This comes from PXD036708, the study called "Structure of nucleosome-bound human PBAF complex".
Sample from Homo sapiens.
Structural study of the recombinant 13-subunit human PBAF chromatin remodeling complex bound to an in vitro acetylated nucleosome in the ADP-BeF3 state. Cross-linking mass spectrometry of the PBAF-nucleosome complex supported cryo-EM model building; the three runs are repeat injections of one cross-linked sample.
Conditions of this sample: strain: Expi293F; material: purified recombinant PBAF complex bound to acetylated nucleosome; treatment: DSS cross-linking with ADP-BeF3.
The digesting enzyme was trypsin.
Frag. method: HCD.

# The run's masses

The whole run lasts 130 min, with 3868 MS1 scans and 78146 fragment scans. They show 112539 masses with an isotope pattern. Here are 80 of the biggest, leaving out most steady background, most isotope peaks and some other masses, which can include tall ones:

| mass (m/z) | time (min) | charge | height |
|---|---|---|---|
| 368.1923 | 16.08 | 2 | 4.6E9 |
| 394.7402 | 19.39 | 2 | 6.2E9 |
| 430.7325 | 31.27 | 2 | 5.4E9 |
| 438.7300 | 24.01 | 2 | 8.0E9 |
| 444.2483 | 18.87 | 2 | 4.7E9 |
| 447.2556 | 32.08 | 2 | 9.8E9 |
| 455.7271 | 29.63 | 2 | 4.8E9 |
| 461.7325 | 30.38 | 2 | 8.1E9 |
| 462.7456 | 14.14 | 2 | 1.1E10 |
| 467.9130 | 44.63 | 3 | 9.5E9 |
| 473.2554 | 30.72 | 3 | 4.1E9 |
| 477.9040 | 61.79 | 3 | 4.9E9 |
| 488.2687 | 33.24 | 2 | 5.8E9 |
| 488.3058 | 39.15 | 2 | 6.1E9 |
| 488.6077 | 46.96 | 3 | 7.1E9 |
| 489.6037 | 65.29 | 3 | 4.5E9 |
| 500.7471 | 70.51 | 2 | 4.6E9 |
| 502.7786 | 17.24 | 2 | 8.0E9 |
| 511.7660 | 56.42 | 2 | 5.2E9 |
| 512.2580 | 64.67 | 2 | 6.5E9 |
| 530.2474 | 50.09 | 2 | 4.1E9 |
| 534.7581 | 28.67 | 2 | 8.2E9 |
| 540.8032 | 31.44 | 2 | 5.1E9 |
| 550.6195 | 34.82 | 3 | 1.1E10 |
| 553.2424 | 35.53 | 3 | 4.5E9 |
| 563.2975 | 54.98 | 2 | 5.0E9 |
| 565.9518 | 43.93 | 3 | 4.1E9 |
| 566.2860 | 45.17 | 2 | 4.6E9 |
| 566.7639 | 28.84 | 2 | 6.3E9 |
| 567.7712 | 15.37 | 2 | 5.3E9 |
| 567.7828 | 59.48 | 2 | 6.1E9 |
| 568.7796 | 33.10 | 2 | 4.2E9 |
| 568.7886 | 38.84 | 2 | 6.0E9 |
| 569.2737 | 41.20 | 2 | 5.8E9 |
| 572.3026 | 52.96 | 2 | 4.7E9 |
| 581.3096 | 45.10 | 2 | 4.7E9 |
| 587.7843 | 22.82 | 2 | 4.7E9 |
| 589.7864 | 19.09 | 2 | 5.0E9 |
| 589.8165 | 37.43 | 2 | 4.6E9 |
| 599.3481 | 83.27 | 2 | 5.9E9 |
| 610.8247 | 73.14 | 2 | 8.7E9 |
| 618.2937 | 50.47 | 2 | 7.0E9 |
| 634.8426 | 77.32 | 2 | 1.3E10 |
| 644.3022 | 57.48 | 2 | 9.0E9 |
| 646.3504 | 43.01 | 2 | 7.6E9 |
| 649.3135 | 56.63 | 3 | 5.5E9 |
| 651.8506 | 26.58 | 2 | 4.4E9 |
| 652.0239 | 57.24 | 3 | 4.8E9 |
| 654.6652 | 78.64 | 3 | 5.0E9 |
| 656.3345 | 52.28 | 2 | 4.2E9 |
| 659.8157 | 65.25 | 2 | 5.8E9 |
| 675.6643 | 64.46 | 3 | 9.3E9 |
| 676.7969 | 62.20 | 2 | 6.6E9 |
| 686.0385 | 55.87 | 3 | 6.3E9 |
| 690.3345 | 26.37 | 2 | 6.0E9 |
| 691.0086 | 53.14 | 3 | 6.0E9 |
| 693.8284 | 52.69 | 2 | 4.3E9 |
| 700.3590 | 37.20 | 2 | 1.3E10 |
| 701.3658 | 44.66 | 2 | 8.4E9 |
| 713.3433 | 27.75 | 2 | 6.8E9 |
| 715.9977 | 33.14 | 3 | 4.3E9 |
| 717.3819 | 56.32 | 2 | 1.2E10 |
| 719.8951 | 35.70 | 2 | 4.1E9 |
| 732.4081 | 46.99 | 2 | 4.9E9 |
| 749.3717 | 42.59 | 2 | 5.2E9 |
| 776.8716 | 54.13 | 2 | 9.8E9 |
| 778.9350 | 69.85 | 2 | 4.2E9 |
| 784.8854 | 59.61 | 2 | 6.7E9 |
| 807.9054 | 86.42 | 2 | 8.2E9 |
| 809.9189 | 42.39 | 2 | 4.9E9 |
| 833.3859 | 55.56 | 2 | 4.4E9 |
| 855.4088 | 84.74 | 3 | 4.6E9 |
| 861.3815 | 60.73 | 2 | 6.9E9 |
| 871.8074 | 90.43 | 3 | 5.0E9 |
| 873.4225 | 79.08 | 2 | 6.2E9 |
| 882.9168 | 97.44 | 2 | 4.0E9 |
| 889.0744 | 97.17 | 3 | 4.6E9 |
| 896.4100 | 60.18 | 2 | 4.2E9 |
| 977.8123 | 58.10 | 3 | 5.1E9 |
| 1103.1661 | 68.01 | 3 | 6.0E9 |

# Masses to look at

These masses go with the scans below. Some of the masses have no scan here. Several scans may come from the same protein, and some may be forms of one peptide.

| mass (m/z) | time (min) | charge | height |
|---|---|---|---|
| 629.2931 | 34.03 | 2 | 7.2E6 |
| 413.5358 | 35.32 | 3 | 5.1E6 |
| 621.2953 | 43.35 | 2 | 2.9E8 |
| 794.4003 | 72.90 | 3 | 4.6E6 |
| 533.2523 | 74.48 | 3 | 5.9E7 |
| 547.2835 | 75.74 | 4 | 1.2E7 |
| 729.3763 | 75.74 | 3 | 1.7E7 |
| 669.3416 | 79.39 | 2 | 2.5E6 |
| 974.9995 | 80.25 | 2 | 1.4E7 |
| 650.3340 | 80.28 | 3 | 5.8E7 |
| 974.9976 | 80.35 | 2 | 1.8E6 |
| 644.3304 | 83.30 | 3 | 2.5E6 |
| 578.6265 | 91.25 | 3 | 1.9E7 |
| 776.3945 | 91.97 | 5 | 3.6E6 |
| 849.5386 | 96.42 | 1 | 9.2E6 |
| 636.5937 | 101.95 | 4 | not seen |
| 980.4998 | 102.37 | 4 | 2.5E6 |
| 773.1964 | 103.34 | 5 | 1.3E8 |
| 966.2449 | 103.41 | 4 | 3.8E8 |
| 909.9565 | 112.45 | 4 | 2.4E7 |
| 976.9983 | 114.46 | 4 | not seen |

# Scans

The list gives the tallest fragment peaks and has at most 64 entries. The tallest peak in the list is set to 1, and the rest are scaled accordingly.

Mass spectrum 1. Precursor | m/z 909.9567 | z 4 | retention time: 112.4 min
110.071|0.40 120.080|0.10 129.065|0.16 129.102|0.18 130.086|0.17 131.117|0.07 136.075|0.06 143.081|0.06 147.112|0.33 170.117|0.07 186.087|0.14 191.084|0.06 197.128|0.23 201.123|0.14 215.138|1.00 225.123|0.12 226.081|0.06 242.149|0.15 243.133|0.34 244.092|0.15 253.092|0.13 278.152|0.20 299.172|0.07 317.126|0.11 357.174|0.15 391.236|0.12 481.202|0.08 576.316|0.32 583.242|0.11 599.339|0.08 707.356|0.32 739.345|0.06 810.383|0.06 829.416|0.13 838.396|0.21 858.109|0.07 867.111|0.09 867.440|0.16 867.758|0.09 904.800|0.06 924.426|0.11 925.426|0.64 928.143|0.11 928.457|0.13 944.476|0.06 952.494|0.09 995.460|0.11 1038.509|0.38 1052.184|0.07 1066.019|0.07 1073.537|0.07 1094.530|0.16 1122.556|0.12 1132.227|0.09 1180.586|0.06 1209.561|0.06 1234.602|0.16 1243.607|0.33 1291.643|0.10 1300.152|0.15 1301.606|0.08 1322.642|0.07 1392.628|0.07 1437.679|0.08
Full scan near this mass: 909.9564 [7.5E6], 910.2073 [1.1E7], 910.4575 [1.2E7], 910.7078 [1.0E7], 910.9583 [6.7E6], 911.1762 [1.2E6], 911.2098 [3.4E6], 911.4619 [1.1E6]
Peaks accounted for: H immonium = 110.071; y1-H2O = 129.102; y1-NH3 = 130.086; y1 = 147.112; int(AN) = 186.087; int(VT) = 201.123; a2 = 215.138; b2-H2O = 225.123; int(IQ) = 242.149; b2 = 243.133; int(QD) = 244.092; int(HD) = 253.092; y2 = 278.152; int(GQL) = 299.172; int(MGQ) = 317.126; int(IQD) = 357.174; y3 = 391.236; int(HDLD) = 481.202; y5 = 576.316; int(PQGGQD) = 583.242; y6 = 707.356; y15-NH3²⁺ = 810.383; b23³⁺ = 829.416; y7 = 838.396; b24³⁺ = 867.111; b24³⁺ iso1 = 867.440; b25³⁺ = 904.800; y8 = 925.426; b17²⁺ = 952.494; y9 = 1038.509; y20²⁺ = 1073.537; y30³⁺ = 1094.530; y31³⁺ = 1132.227; y22²⁺ = 1180.586; b23-H2O²⁺ = 1234.602; b23²⁺ = 1243.607; b24-NH3²⁺ = 1291.643; b24²⁺ = 1300.152
Candidate: EIIQDVTLHDLDVANARPQGGQDILSMMGQLMK
Probability: 0.90
Alternatives: nothing close
From: RuvB-like 1 (RUVBL1, Q9Y265)

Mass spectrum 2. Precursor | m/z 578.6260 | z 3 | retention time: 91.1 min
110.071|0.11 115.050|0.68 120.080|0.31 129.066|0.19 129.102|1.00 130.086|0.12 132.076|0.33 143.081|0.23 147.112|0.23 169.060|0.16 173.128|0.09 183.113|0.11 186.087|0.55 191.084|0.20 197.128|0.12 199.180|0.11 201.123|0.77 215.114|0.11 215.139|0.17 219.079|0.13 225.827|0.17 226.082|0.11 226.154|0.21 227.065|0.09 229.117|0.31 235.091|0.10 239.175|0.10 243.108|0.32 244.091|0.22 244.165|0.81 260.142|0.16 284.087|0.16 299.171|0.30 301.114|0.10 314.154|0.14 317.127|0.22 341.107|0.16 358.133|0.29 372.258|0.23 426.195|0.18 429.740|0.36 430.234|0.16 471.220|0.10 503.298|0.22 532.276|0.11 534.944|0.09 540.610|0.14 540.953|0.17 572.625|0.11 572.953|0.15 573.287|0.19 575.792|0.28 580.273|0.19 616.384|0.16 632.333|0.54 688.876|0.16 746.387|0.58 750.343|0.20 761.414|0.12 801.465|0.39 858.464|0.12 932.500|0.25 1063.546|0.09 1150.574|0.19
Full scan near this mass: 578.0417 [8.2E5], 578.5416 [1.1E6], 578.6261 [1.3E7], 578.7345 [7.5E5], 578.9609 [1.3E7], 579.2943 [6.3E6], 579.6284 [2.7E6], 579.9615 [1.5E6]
Peaks accounted for: b2 = 115.050; y1-H2O = 129.102; y1-NH3 = 130.086; y1 = 147.112; int(LS-CO) = 173.128; int(LS-H2O) = 183.113; int(GQ) = 186.087; int(SM-CO) = 191.084; int(LS) = 201.123; a3 = 215.114; int(SM) = 219.079; b3-NH3 = 226.082; y2-H2O = 226.154; int(DI) = 229.117; b3 = 243.108; int(QD) = 244.091; y2 = 244.165; int(MK) = 260.142; int(GQL) = 299.171; int(GQD) = 301.114; int(MGQ) = 317.127; b4-NH3 = 341.107; b4 = 358.133; y3 = 372.258; b5 = 471.220; y4 = 503.298; y9²⁺ = 532.276; y14³⁺ = 540.610; p-H2O³⁺ = 572.625; p-NH3³⁺ = 572.953; p-NH3³⁺ iso1 = 573.287; y10²⁺ = 575.792; y5 = 616.384; y11²⁺ = 632.333; y12²⁺ = 688.876; y13²⁺ = 746.387; y7 = 801.465; y8 = 932.500; y9 = 1063.546; y10 = 1150.574
Candidate: GGQDILSMMGQLMKPK
Probability: 0.99
Alternatives: nothing close
From: RuvB-like 1 (RUVBL1, Q9Y265)

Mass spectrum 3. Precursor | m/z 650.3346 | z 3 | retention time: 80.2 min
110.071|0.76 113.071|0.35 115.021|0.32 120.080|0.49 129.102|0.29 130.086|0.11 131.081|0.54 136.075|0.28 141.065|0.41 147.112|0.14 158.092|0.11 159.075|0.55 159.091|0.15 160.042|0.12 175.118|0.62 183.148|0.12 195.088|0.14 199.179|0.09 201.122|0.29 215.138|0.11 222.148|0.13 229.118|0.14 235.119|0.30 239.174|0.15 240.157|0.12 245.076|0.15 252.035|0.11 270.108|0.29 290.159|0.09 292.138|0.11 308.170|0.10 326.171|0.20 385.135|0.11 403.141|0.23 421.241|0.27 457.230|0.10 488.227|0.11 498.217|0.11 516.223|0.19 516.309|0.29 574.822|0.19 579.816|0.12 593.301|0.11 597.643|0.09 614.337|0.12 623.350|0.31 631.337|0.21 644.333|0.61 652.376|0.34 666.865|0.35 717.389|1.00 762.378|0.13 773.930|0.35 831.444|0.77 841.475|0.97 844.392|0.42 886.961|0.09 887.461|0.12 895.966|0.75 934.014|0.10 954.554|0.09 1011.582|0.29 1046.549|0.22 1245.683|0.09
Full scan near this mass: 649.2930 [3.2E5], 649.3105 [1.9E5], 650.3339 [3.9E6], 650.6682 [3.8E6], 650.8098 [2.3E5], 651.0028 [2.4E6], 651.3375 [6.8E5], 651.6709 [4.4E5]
Peaks accounted for: H immonium = 110.071; a2 = 131.081; b2-H2O = 141.065; y1-NH3 = 158.092; b2 = 159.075; y1 = 175.118; int(HG) = 195.088; int(DI-CO) = 201.122; int(IT) = 215.138; int(DI) = 229.118; int(PH) = 235.119; int(ED) = 245.076; b3-H2O = 270.108; int(PHG) = 292.138; int(HGI) = 308.170; int(PLD) = 326.171; b4-H2O = 385.135; b4 = 403.141; y7²⁺ = 421.241; int(DLLD) = 457.230; b10²⁺ = 498.217; b5 = 516.223; y4 = 516.309; y10²⁺ = 574.822; y16³⁺ = 597.643; y11-H2O²⁺ = 614.337; y11²⁺ = 623.350; y5 = 631.337; p-H2O³⁺ = 644.333; y12²⁺ = 666.865; y13²⁺ = 717.389; y14²⁺ = 773.930; y15²⁺ = 831.444; y7 = 841.475; y16-H2O²⁺ = 886.961; y16-NH3²⁺ = 887.461; y16²⁺ = 895.966; y8 = 954.554; y9 = 1011.582; y11 = 1245.683
Candidate: GTEDITSPHGIPLDLLDR
Probability: 0.99
Alternatives: nothing close
From: RuvB-like 1 (RUVBL1, Q9Y265)

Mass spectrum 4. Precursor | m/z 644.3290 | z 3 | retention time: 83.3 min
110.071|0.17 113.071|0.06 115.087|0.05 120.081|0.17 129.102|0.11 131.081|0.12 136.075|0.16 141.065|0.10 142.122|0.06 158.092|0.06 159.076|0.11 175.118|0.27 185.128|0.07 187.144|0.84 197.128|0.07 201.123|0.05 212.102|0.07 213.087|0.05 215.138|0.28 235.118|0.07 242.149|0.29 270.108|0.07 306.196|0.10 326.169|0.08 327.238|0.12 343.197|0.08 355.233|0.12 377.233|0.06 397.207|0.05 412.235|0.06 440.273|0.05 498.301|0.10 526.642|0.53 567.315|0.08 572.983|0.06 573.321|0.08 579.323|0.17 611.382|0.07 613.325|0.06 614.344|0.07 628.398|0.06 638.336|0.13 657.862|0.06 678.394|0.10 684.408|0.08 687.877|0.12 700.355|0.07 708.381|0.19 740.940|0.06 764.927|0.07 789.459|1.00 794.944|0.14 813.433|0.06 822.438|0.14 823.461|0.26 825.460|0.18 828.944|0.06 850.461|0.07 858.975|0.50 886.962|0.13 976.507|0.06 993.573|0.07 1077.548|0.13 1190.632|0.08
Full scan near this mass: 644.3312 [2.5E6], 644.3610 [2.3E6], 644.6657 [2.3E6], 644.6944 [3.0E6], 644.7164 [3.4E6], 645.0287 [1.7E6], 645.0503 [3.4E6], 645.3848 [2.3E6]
Against scan 3, the neutral mass is about 18.02 Da lighter. Shared peaks include scan 3's b2 and y1. Moved by the same mass, divided by the ion's charge: scan 3's y4 to 498.301, y5 to 613.325, y7 to 823.461, y7²⁺ to 412.235, y9 to 993.573.
Peaks accounted for: H immonium = 110.071; a2 = 131.081; b2-H2O = 141.065; y1-NH3 = 158.092; b2 = 159.076; y1 = 175.118; b3-H2O = 270.108; int(PLD) = 326.169; y7²⁺ = 412.235; y4 = 498.301; y5 = 613.325; y11²⁺ = 614.344; p-H2O³⁺ = 638.336; y12²⁺ = 657.862; y13²⁺ = 708.381; y14²⁺ = 764.927; y15-H2O²⁺ = 813.433; y15²⁺ = 822.438; y7 = 823.461; y16²⁺ = 886.962; y9 = 993.573
Candidate: GTEDITSPHGIPLDLLD[-18.0106]R
Probability: 0.80
Alternatives: nothing close
From: RuvB-like 1 (RUVBL1, Q9Y265), if the peptide is right

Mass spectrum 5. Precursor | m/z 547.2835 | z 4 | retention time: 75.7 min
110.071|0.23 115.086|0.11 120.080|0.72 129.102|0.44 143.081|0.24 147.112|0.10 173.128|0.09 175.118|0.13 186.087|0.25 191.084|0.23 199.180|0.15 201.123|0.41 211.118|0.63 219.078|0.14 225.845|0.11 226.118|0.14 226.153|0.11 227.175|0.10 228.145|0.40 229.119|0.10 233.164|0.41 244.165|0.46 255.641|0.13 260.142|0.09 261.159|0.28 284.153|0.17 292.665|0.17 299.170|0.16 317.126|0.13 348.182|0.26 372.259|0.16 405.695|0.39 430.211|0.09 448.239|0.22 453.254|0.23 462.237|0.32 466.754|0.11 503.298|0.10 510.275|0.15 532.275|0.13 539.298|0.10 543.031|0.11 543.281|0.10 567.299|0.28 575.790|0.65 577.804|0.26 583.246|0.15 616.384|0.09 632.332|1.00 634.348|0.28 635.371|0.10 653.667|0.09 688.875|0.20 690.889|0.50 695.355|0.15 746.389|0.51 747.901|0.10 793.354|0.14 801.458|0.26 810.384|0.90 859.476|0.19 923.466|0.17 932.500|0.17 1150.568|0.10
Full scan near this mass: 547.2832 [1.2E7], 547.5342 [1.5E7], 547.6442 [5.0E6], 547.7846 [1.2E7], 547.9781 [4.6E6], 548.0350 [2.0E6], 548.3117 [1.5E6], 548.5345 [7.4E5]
Against scan 2, the neutral mass is about 452.25 Da heavier. Shared peaks include scan 2's y7, y8, y9²⁺, y10, y10²⁺, y11²⁺, y12²⁺ and y13²⁺. Moved by the same mass: that scan's b2 to 567.299 (b6 here), b3 to 695.355 (b7 here), b4 to 810.384 (b8 here), b5 to 923.466 (b9 here).
Peaks accounted for: y1-H2O = 129.102; y1 = 147.112; int(LS-CO) = 173.128; int(QG) = 186.087; int(SM-CO) = 191.084; int(IL-CO) = 199.180; int(LS) = 201.123; b2-NH3 = 211.118; int(SM) = 219.078; int(PQ) = 226.118; y2-H2O = 226.153; int(IL) = 227.175; b2 = 228.145; int(DI) = 229.119; y2 = 244.165; b5²⁺ = 255.641; int(MK) = 260.142; b6²⁺ = 284.153; int(GQL) = 299.170; int(MGQ) = 317.126; b7²⁺ = 348.182; y3 = 372.259; b8²⁺ = 405.695; int(MGQL) = 430.211; b4 = 453.254; b9²⁺ = 462.237; y8²⁺ = 466.754; y4 = 503.298; b5 = 510.275; y9²⁺ = 532.275; p-NH3⁴⁺ = 543.031; p-NH3⁴⁺ iso1 = 543.281; b6 = 567.299; y10²⁺ = 575.790; int(PQGGQD) = 583.246; y5 = 616.384; y11²⁺ = 632.332; y18³⁺ = 653.667; y12²⁺ = 688.875; b7 = 695.355; y13²⁺ = 746.389; b8-NH3 = 793.354; y7 = 801.458; b8 = 810.384; b9 = 923.466; y8 = 932.500; y10 = 1150.568
Candidate: ARPQGGQDILSMMGQLMKPK
Probability: 0.99
Alternatives: nothing close
From: RuvB-like 1 (RUVBL1, Q9Y265)

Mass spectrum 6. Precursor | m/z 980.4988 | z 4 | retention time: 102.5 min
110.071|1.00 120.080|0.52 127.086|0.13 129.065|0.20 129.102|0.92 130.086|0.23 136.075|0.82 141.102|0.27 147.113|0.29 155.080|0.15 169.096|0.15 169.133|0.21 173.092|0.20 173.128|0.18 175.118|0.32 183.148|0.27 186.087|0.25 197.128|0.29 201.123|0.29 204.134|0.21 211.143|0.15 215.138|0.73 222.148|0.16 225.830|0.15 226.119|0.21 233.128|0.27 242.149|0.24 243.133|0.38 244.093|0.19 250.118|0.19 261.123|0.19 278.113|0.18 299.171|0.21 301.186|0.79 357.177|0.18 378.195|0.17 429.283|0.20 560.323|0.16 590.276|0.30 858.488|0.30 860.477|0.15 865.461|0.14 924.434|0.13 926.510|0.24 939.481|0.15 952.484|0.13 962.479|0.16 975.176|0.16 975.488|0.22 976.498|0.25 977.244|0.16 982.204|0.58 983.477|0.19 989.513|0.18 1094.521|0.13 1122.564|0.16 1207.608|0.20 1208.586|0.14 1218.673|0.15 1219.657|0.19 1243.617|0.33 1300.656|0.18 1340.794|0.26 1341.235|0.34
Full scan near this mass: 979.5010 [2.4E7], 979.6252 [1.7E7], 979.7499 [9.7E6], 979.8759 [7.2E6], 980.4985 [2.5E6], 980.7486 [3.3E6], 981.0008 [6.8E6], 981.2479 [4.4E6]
Peaks accounted for: none
Candidate: none found

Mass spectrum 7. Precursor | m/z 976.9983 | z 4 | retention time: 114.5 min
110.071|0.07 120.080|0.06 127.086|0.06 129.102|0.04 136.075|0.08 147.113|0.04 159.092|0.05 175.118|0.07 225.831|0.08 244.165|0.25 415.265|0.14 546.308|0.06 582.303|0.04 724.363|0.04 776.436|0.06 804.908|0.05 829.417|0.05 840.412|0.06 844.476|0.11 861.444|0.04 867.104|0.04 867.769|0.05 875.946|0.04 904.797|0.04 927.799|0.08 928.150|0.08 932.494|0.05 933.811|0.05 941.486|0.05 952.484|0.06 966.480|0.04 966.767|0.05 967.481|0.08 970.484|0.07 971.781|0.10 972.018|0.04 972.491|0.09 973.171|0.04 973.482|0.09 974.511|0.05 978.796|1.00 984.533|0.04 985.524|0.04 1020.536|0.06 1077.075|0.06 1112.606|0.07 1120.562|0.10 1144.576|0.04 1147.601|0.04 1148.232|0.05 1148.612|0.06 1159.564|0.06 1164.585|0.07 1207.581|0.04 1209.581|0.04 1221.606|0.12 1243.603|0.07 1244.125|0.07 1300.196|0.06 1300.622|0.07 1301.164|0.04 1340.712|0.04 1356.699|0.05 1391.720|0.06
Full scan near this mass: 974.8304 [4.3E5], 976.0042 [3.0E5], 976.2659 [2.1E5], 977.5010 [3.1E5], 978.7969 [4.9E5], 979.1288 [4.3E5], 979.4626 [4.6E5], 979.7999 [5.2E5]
Peaks accounted for: H immonium = 110.071; y1-H2O = 129.102; y1 = 147.113; y2 = 244.165; y3 = 415.265; y4 = 546.308; b23³⁺ = 829.417; y7 = 844.476; b24³⁺ = 867.104; b25³⁺ = 904.797; b26³⁺ = 933.811; b17²⁺ = 952.484; p-H2O⁴⁺ = 972.491; b31³⁺ = 1120.562; b10 = 1164.585; y33³⁺ = 1221.606; b23²⁺ = 1243.603; b25²⁺ = 1356.699; b26-NH3²⁺ = 1391.720
Candidate: EIIQDVTLHDLDVANARPQGGQDILSMMGQLMK[+43.0058]PK
Probability: 0.40
Alternatives: nothing close
From: RuvB-like 1 (RUVBL1, Q9Y265), if the peptide is right

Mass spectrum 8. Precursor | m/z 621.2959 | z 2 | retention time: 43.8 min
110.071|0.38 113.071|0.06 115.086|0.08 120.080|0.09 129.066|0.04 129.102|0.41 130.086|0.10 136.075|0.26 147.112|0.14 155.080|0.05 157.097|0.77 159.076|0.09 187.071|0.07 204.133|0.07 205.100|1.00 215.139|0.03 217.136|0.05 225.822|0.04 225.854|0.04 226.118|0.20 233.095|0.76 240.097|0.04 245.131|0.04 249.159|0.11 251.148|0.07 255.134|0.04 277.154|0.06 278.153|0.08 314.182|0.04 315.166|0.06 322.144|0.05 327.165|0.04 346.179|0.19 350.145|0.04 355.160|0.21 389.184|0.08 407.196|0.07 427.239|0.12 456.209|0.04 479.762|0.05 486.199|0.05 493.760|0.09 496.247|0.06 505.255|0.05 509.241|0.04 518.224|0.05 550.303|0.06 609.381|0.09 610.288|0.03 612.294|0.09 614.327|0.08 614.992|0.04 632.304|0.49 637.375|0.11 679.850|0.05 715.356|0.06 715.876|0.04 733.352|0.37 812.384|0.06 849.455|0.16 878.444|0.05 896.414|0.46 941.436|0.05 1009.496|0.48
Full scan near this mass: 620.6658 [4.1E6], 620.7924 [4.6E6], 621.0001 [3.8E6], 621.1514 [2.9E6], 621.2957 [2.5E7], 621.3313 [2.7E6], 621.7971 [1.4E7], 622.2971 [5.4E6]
Peaks accounted for: y1-H2O = 129.102; y1-NH3 = 130.086; Y immonium = 136.075; y1 = 147.112; a2 = 205.100; int(ML-CO) = 217.136; int(PQ) = 226.118; b2 = 233.095; int(ML) = 245.131; int(LY-CO) = 249.159; int(LY) = 277.154; y2 = 278.153; int(TPQ) = 327.165; b3 = 346.179; int(PQE) = 355.160; y3-H2O = 389.184; y3 = 407.196; int(TPQE) = 456.209; int(PQEM) = 486.199; y8-H2O²⁺ = 496.247; y8²⁺ = 505.255; b4 = 509.241; y4-NH3 = 518.224; b5 = 610.288; p-H2O²⁺ = 612.294; y5 = 632.304; y6 = 733.352; y7 = 896.414; y8 = 1009.496
Candidate: TMLYTPQEMK
Probability: 0.99
Alternatives: nothing close
From: RuvB-like 1 (RUVBL1, Q9Y265)

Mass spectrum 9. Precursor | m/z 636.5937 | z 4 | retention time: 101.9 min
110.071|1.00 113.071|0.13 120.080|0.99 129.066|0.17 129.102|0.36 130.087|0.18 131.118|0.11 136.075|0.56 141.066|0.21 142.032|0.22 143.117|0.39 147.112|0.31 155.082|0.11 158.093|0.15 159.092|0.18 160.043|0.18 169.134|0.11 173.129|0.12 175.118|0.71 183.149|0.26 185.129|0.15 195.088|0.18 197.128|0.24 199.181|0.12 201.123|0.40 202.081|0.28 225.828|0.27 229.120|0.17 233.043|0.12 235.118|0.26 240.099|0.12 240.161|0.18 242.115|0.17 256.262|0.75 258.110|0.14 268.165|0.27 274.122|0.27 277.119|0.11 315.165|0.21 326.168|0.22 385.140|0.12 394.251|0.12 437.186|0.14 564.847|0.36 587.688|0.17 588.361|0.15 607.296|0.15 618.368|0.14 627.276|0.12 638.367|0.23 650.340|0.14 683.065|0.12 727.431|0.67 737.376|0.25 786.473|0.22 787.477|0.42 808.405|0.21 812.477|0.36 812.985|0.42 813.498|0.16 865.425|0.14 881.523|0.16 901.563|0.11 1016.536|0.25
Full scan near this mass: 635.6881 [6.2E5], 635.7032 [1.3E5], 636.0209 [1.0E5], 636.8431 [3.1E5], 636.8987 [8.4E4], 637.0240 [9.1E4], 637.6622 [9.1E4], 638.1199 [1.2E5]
Peaks accounted for: H immonium = 110.071; a2 = 113.071; b2 = 141.066; y1-NH3 = 158.093; y1 = 175.118; a3 = 242.115; int(GIP) = 268.165; int(PLD) = 326.168; b4 = 385.140; y6²⁺ = 394.251; y9²⁺ = 564.847; y12²⁺ = 727.431; y14²⁺ = 812.477; y14²⁺ iso1 = 812.985
Candidate: GT[-18.0106]EDITSPHGIPLDLLDRVMIIR
Probability: 0.20
Alternatives: GTED[-18.0106]ITSPHGIPLDLLDRVMIIR, probability 0.10
From: RuvB-like 1 (RUVBL1, Q9Y265), if the peptide is right

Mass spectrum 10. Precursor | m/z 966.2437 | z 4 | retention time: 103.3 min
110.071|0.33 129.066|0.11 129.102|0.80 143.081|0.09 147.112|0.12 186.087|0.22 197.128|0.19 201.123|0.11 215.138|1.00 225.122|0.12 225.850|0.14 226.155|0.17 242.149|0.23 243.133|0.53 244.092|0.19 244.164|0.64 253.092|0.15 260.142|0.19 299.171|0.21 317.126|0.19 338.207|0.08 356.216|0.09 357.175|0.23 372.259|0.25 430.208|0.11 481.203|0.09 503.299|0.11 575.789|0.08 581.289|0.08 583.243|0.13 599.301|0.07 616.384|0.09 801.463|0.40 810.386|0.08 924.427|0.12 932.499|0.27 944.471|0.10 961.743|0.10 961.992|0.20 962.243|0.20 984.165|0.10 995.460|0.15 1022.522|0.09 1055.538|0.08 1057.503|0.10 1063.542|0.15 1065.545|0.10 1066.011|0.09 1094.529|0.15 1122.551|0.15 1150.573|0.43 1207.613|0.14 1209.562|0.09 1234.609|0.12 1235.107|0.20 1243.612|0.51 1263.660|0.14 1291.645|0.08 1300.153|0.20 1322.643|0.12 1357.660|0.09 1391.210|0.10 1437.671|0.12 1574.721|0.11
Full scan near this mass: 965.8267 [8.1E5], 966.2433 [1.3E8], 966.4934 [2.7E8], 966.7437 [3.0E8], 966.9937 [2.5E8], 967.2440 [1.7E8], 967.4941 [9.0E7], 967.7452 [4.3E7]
Against scan 1, the neutral mass is about 225.15 Da heavier. The peaks in common include scan 1's b2, b23²⁺, b24²⁺ and y1. Shifted by that mass: that scan's y2 to 503.299 (y4 here), y3 to 616.384 (y5 here), y5 to 801.463 (y7 here), y6 to 932.499 (y8 here), y7 to 1063.542 (y9 here).
Peaks accounted for: H immonium = 110.071; y1-H2O = 129.102; y1 = 147.112; int(AN) = 186.087; int(VT) = 201.123; a2 = 215.138; b2-H2O = 225.122; y2-H2O = 226.155; int(IQ) = 242.149; b2 = 243.133; int(QD) = 244.092; y2 = 244.164; int(HD) = 253.092; int(MK) = 260.142; int(GQL) = 299.171; int(MGQ) = 317.126; b3-H2O = 338.207; b3 = 356.216; int(IQD) = 357.175; y3 = 372.259; int(MGQL) = 430.208; int(HDLD) = 481.203; y4 = 503.299; y10²⁺ = 575.789; b5-H2O = 581.289; int(PQGGQD) = 583.243; b5 = 599.301; y5 = 616.384; y7 = 801.463; y8 = 932.499; p-H2O⁴⁺ = 961.743; p-NH3⁴⁺ = 961.992; p-NH3⁴⁺ iso1 = 962.243; y27³⁺ = 984.165; y29³⁺ = 1055.538; y9 = 1063.542; y10 = 1150.573; b23-H2O²⁺ = 1234.609; b23-NH3²⁺ = 1235.107; b23²⁺ = 1243.612; y11 = 1263.660; b24-NH3²⁺ = 1291.645; b24²⁺ = 1300.153; b26-H2O²⁺ = 1391.210
Candidate: EIIQDVTLHDLDVANARPQGGQDILSMMGQLMKPK
Probability: 0.90
Alternatives: nothing close
From: RuvB-like 1 (RUVBL1, Q9Y265)

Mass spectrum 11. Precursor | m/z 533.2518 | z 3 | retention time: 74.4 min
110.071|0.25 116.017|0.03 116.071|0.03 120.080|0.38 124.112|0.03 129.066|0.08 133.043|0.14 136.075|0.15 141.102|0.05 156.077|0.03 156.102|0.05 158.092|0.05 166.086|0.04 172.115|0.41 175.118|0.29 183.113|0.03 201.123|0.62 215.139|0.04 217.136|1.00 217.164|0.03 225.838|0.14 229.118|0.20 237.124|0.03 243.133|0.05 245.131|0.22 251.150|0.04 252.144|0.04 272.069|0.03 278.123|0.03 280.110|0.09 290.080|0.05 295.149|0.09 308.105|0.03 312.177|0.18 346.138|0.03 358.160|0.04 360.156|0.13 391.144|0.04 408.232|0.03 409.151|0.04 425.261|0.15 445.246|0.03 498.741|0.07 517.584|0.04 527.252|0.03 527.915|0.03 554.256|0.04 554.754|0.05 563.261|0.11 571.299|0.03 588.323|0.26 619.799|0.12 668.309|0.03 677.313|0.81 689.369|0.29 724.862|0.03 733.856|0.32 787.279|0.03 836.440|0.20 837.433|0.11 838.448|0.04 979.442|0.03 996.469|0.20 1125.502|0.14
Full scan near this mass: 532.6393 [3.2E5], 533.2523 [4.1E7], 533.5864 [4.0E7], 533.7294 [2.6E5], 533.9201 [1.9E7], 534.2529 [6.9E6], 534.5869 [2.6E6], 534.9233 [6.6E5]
Peaks accounted for: H immonium = 110.071; F immonium = 120.080; C(cam) immonium = 133.043; Y immonium = 136.075; y1-NH3 = 158.092; y1 = 175.118; int(LD-CO) = 201.123; int(IE-CO) = 215.139; a2 = 217.136; int(LD) = 229.118; int(IE) = 243.133; b2 = 245.131; int(LH) = 251.150; int(EC[+57.0215]-H2O) = 272.069; int(C[+57.0215]F-CO) = 280.110; int(EC[+57.0215]) = 290.080; y2-NH3 = 295.149; int(C[+57.0215]F) = 308.105; y2 = 312.177; int(DIE) = 358.160; b3 = 360.156; int(C[+57.0215]FT-H2O) = 391.144; y3-NH3 = 408.232; int(C[+57.0215]FT) = 409.151; y3 = 425.261; y7²⁺ = 498.741; p-H2O³⁺ = 527.252; y8-H2O²⁺ = 554.256; y8-H2O²⁺ iso1 = 554.754; y8²⁺ = 563.261; y4-NH3 = 571.299; y4 = 588.323; y9²⁺ = 619.799; y10-H2O²⁺ = 668.309; y10²⁺ = 677.313; y5 = 689.369; y11²⁺ = 733.856; y6 = 836.440; y7-NH3 = 979.442; y7 = 996.469; y8 = 1125.502
Candidate: MLDIEC[+57.0215]FTYLHR
Probability: 0.99
Alternatives: nothing close
From: RuvB-like 1 (RUVBL1, Q9Y265)

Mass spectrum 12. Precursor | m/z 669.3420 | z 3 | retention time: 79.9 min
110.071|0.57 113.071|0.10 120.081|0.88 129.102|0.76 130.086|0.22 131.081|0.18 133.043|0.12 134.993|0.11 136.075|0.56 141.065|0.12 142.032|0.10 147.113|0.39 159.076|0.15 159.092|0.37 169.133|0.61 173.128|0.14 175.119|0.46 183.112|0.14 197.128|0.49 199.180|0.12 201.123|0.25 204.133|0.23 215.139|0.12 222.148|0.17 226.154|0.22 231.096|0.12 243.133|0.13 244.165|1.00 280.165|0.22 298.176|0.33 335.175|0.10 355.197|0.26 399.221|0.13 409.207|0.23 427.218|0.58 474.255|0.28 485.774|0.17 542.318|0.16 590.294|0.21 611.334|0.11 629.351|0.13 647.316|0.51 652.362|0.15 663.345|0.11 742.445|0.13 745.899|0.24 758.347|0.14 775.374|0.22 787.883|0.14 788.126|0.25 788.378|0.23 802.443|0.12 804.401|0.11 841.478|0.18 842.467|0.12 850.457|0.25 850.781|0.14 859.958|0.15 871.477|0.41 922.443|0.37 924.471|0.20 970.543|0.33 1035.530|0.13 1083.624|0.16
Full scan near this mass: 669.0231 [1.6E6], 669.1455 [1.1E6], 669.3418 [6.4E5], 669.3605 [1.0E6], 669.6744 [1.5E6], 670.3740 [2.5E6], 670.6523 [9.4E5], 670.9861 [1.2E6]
Peaks accounted for: H immonium = 110.071; a2 = 131.081; b2-H2O = 141.065; b2 = 159.076; y1 = 175.119; p-H2O³⁺ = 663.345; y13²⁺ = 745.899; y14²⁺ = 802.443; y7 = 841.478; y15²⁺ = 859.958; y16²⁺ = 924.471
Candidate: GTEDITSPH[+57.0215]GIPLDLLDR
Probability: 0.35
Alternatives: nothing close
From: RuvB-like 1 (RUVBL1, Q9Y265), if the peptide is right

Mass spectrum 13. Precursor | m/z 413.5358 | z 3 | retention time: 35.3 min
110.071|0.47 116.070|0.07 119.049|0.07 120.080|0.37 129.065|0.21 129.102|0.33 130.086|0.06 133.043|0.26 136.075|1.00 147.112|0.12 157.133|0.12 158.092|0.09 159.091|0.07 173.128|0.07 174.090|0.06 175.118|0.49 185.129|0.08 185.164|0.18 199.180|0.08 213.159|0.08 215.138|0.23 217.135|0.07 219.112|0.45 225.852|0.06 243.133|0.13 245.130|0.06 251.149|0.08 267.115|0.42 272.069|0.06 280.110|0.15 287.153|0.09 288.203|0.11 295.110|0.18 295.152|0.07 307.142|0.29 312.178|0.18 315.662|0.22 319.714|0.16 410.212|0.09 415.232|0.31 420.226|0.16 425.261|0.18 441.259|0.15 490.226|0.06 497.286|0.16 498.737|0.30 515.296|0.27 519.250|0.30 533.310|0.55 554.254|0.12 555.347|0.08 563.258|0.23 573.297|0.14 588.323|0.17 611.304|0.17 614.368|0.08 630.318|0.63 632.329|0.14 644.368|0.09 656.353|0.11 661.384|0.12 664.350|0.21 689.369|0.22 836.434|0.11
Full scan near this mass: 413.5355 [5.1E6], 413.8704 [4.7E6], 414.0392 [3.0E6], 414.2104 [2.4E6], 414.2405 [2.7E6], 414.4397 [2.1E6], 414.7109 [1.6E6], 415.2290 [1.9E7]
Compared with scan 11, this peptide measures about 359.15 Da lighter. Shared peaks include that scan's y1, y2, y3, y4, y5, y6, y7²⁺ and y8²⁺.
Peaks accounted for: H immonium = 110.071; F immonium = 120.080; C(cam) immonium = 133.043; Y immonium = 136.075; y1-NH3 = 158.092; y1 = 175.118; a2 = 215.138; b2 = 243.133; y2-NH3 = 295.152; y2 = 312.178; y6-NH3²⁺ = 410.212; y3 = 425.261; y7-NH3²⁺ = 490.226; y7²⁺ = 498.737; y8-H2O²⁺ = 554.254; y8²⁺ = 563.258; y4 = 588.323; y5 = 689.369; y6 = 836.434
Candidate: IEC[+57.0215]FTYLHR
Probability: 0.99
Alternatives: nothing close
From: RuvB-like 1 (RUVBL1, Q9Y265)

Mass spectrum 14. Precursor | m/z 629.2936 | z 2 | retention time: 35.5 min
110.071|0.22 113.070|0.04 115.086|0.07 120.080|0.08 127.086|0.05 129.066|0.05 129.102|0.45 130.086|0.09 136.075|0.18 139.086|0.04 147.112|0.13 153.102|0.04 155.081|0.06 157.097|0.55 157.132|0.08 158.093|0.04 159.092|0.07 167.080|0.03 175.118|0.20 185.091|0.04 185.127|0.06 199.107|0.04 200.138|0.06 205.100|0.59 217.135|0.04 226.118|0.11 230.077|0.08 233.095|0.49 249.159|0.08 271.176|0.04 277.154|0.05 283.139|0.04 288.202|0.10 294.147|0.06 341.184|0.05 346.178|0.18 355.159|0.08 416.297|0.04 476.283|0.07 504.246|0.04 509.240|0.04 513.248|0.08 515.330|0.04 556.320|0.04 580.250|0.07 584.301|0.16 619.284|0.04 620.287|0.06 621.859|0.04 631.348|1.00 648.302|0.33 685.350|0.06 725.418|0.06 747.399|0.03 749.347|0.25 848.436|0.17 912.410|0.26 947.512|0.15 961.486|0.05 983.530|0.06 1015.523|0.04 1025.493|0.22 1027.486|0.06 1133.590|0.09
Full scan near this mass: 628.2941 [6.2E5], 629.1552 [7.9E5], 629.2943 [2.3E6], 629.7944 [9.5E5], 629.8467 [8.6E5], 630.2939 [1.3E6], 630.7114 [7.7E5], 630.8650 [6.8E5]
Compared with scan 8, the neutral mass is about 16.00 Da heavier. Shared peaks include scan 8's b2, b3, b4 and y1. Moved by the same mass: scan 8's y2 to 294.147, y5 to 648.302, y6 to 749.347, y7 to 912.410, y8 to 1025.493.
Peaks accounted for: y1-H2O = 129.102; y1-NH3 = 130.086; Y immonium = 136.075; y1 = 147.112; a2 = 205.100; b2 = 233.095; y2 = 294.147; b3 = 346.178; int(PQE) = 355.159; y8-H2O²⁺ = 504.246; b4 = 509.240; y8²⁺ = 513.248; y5-CH4SO = 584.301; p-H2O²⁺ = 620.287; y5 = 648.302; y6-CH4SO = 685.350; y6 = 749.347; y7 = 912.410; y8 = 1025.493
Candidate: TMLYTPQEM[+15.9949]K
Probability: 0.99
Alternatives: nothing close
From: RuvB-like 1 (RUVBL1, Q9Y265)

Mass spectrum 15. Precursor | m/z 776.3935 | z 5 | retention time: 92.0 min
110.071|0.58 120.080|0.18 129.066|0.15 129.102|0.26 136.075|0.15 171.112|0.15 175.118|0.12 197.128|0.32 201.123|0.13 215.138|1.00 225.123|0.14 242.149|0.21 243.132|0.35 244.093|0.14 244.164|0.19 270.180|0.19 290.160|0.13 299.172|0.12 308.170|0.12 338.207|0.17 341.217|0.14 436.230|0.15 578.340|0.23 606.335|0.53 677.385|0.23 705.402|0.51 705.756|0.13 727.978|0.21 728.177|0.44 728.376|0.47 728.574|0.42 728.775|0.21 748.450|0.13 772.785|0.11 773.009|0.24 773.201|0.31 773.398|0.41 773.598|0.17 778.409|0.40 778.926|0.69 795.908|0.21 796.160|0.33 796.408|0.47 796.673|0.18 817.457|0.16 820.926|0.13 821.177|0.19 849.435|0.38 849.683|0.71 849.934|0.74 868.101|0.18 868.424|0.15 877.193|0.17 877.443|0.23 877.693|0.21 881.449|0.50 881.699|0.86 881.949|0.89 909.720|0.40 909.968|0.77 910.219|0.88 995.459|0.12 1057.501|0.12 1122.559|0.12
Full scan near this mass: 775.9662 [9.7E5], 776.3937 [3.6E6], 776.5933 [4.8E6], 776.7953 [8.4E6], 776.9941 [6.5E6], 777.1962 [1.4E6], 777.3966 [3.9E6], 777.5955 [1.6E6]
Peaks accounted for: H immonium = 110.071; y1-H2O = 129.102; a2 = 215.138; b2-H2O = 225.123; b2 = 243.132; y2 = 244.164; b3-H2O = 338.207; p-H2O⁵⁺ = 772.785; b14-NH3²⁺ = 773.398; y22³⁺ = 796.408; y7 = 817.457
Candidate: EIIQDVTLHDLDVANARPQGGQDILSMMGQLM[+15.9949]KPK
Probability: 0.45
Alternatives: EIIQDVTLHDLDVANARPQGGQDILSM[+15.9949]MGQLMKPK, probability 0.05; EIIQDVTLHDLDVANARPQGGQDILSMM[+15.9949]GQLMKPK, probability 0.05
From: RuvB-like 1 (RUVBL1, Q9Y265), if the peptide is right

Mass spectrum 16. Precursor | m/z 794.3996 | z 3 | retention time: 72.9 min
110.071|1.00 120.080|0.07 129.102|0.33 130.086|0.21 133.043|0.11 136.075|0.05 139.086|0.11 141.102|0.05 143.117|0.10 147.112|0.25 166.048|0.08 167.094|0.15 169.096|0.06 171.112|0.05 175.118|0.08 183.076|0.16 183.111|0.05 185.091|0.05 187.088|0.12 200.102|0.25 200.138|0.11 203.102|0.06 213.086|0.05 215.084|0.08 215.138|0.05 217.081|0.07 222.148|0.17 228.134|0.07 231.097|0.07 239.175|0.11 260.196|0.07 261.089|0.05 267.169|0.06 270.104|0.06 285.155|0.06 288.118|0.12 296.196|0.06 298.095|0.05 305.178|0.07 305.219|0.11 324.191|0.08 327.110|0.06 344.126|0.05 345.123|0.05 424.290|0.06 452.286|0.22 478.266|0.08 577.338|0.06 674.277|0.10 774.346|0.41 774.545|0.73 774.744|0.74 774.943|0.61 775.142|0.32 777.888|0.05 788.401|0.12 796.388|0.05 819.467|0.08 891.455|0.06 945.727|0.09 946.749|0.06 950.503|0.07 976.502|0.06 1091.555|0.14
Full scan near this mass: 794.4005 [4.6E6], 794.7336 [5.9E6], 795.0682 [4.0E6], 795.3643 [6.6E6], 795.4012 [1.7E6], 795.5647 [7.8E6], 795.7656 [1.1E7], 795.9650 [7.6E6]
Peaks accounted for: H immonium = 110.071; y1-H2O = 129.102; y1-NH3 = 130.086; y1 = 147.112; b2-NH3 = 183.076; b2 = 200.102; int(GIN) = 285.155; int(TEG) = 288.118; y3 = 305.178; y14²⁺ = 777.888; p-H2O³⁺ = 788.401; y16²⁺ = 891.455; y9-H2O = 950.503; y18²⁺ = 976.502; y20²⁺ = 1091.555
Candidate: AQTEGINISEE[+57.0215]ALNHLGEIGTK
Probability: 0.10
Alternatives: AQTEGINISE[+57.0215]EALNHLGEIGTK, probability 0.10; AQTEGINISEEALNH[+57.0215]LGEIGTK, probability 0.10
From: RuvB-like 1 (RUVBL1, Q9Y265), if the peptide is right

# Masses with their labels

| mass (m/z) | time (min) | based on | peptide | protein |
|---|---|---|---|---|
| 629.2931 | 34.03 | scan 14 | TMLYTPQEM[+15.9949]K | RUVBL1 |
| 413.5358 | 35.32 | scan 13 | IEC[+57.0215]FTYLHR | RUVBL1 |
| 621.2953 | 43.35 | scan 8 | TMLYTPQEMK | RUVBL1 |
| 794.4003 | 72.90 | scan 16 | AQTEGINISEE[+57.0215]ALNHLGEIGTK (only a guess) | RUVBL1, if the peptide is right |
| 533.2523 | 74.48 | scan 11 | MLDIEC[+57.0215]FTYLHR | RUVBL1 |
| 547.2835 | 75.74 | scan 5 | ARPQGGQDILSMMGQLMKPK | RUVBL1 |
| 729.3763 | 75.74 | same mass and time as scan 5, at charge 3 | ARPQGGQDILSMMGQLMKPK | RUVBL1 |
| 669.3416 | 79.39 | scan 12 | GTEDITSPH[+57.0215]GIPLDLLDR (only a guess) | RUVBL1, if the peptide is right |
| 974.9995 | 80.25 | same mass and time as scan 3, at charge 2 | GTEDITSPHGIPLDLLDR | RUVBL1 |
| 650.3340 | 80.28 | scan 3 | GTEDITSPHGIPLDLLDR | RUVBL1 |
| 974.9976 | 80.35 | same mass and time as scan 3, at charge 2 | GTEDITSPHGIPLDLLDR | RUVBL1 |
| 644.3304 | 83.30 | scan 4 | GTEDITSPHGIPLDLLD[-18.0106]R (uncertain) | RUVBL1, if the peptide is right |
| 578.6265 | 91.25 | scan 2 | GGQDILSMMGQLMKPK | RUVBL1 |
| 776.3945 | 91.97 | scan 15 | EIIQDVTLHDLDVANARPQGGQDILSMMGQLM[+15.9949]KPK (only a guess) | RUVBL1, if the peptide is right |
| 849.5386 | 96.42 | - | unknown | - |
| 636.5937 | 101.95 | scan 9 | GT[-18.0106]EDITSPHGIPLDLLDRVMIIR (only a guess) | RUVBL1, if the peptide is right |
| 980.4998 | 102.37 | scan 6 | unknown | - |
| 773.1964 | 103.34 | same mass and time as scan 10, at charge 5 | EIIQDVTLHDLDVANARPQGGQDILSMMGQLMKPK | RUVBL1 |
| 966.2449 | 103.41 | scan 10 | EIIQDVTLHDLDVANARPQGGQDILSMMGQLMKPK | RUVBL1 |
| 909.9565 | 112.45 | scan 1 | EIIQDVTLHDLDVANARPQGGQDILSMMGQLMK | RUVBL1 |
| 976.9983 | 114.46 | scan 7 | EIIQDVTLHDLDVANARPQGGQDILSMMGQLMK[+43.0058]PK (only a guess) | RUVBL1, if the peptide is right |

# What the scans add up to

- Scans 1, 2, 3, 5, 8, 10, 11, 13 and 14: 8 peptides of RuvB-like 1 (RUVBL1, Q9Y265). These scans cover residues 233-267, 306-317, 340-357 and 363-372 of its 456 residues. Scans 4, 7, 9, 12, 15 and 16 may belong here too.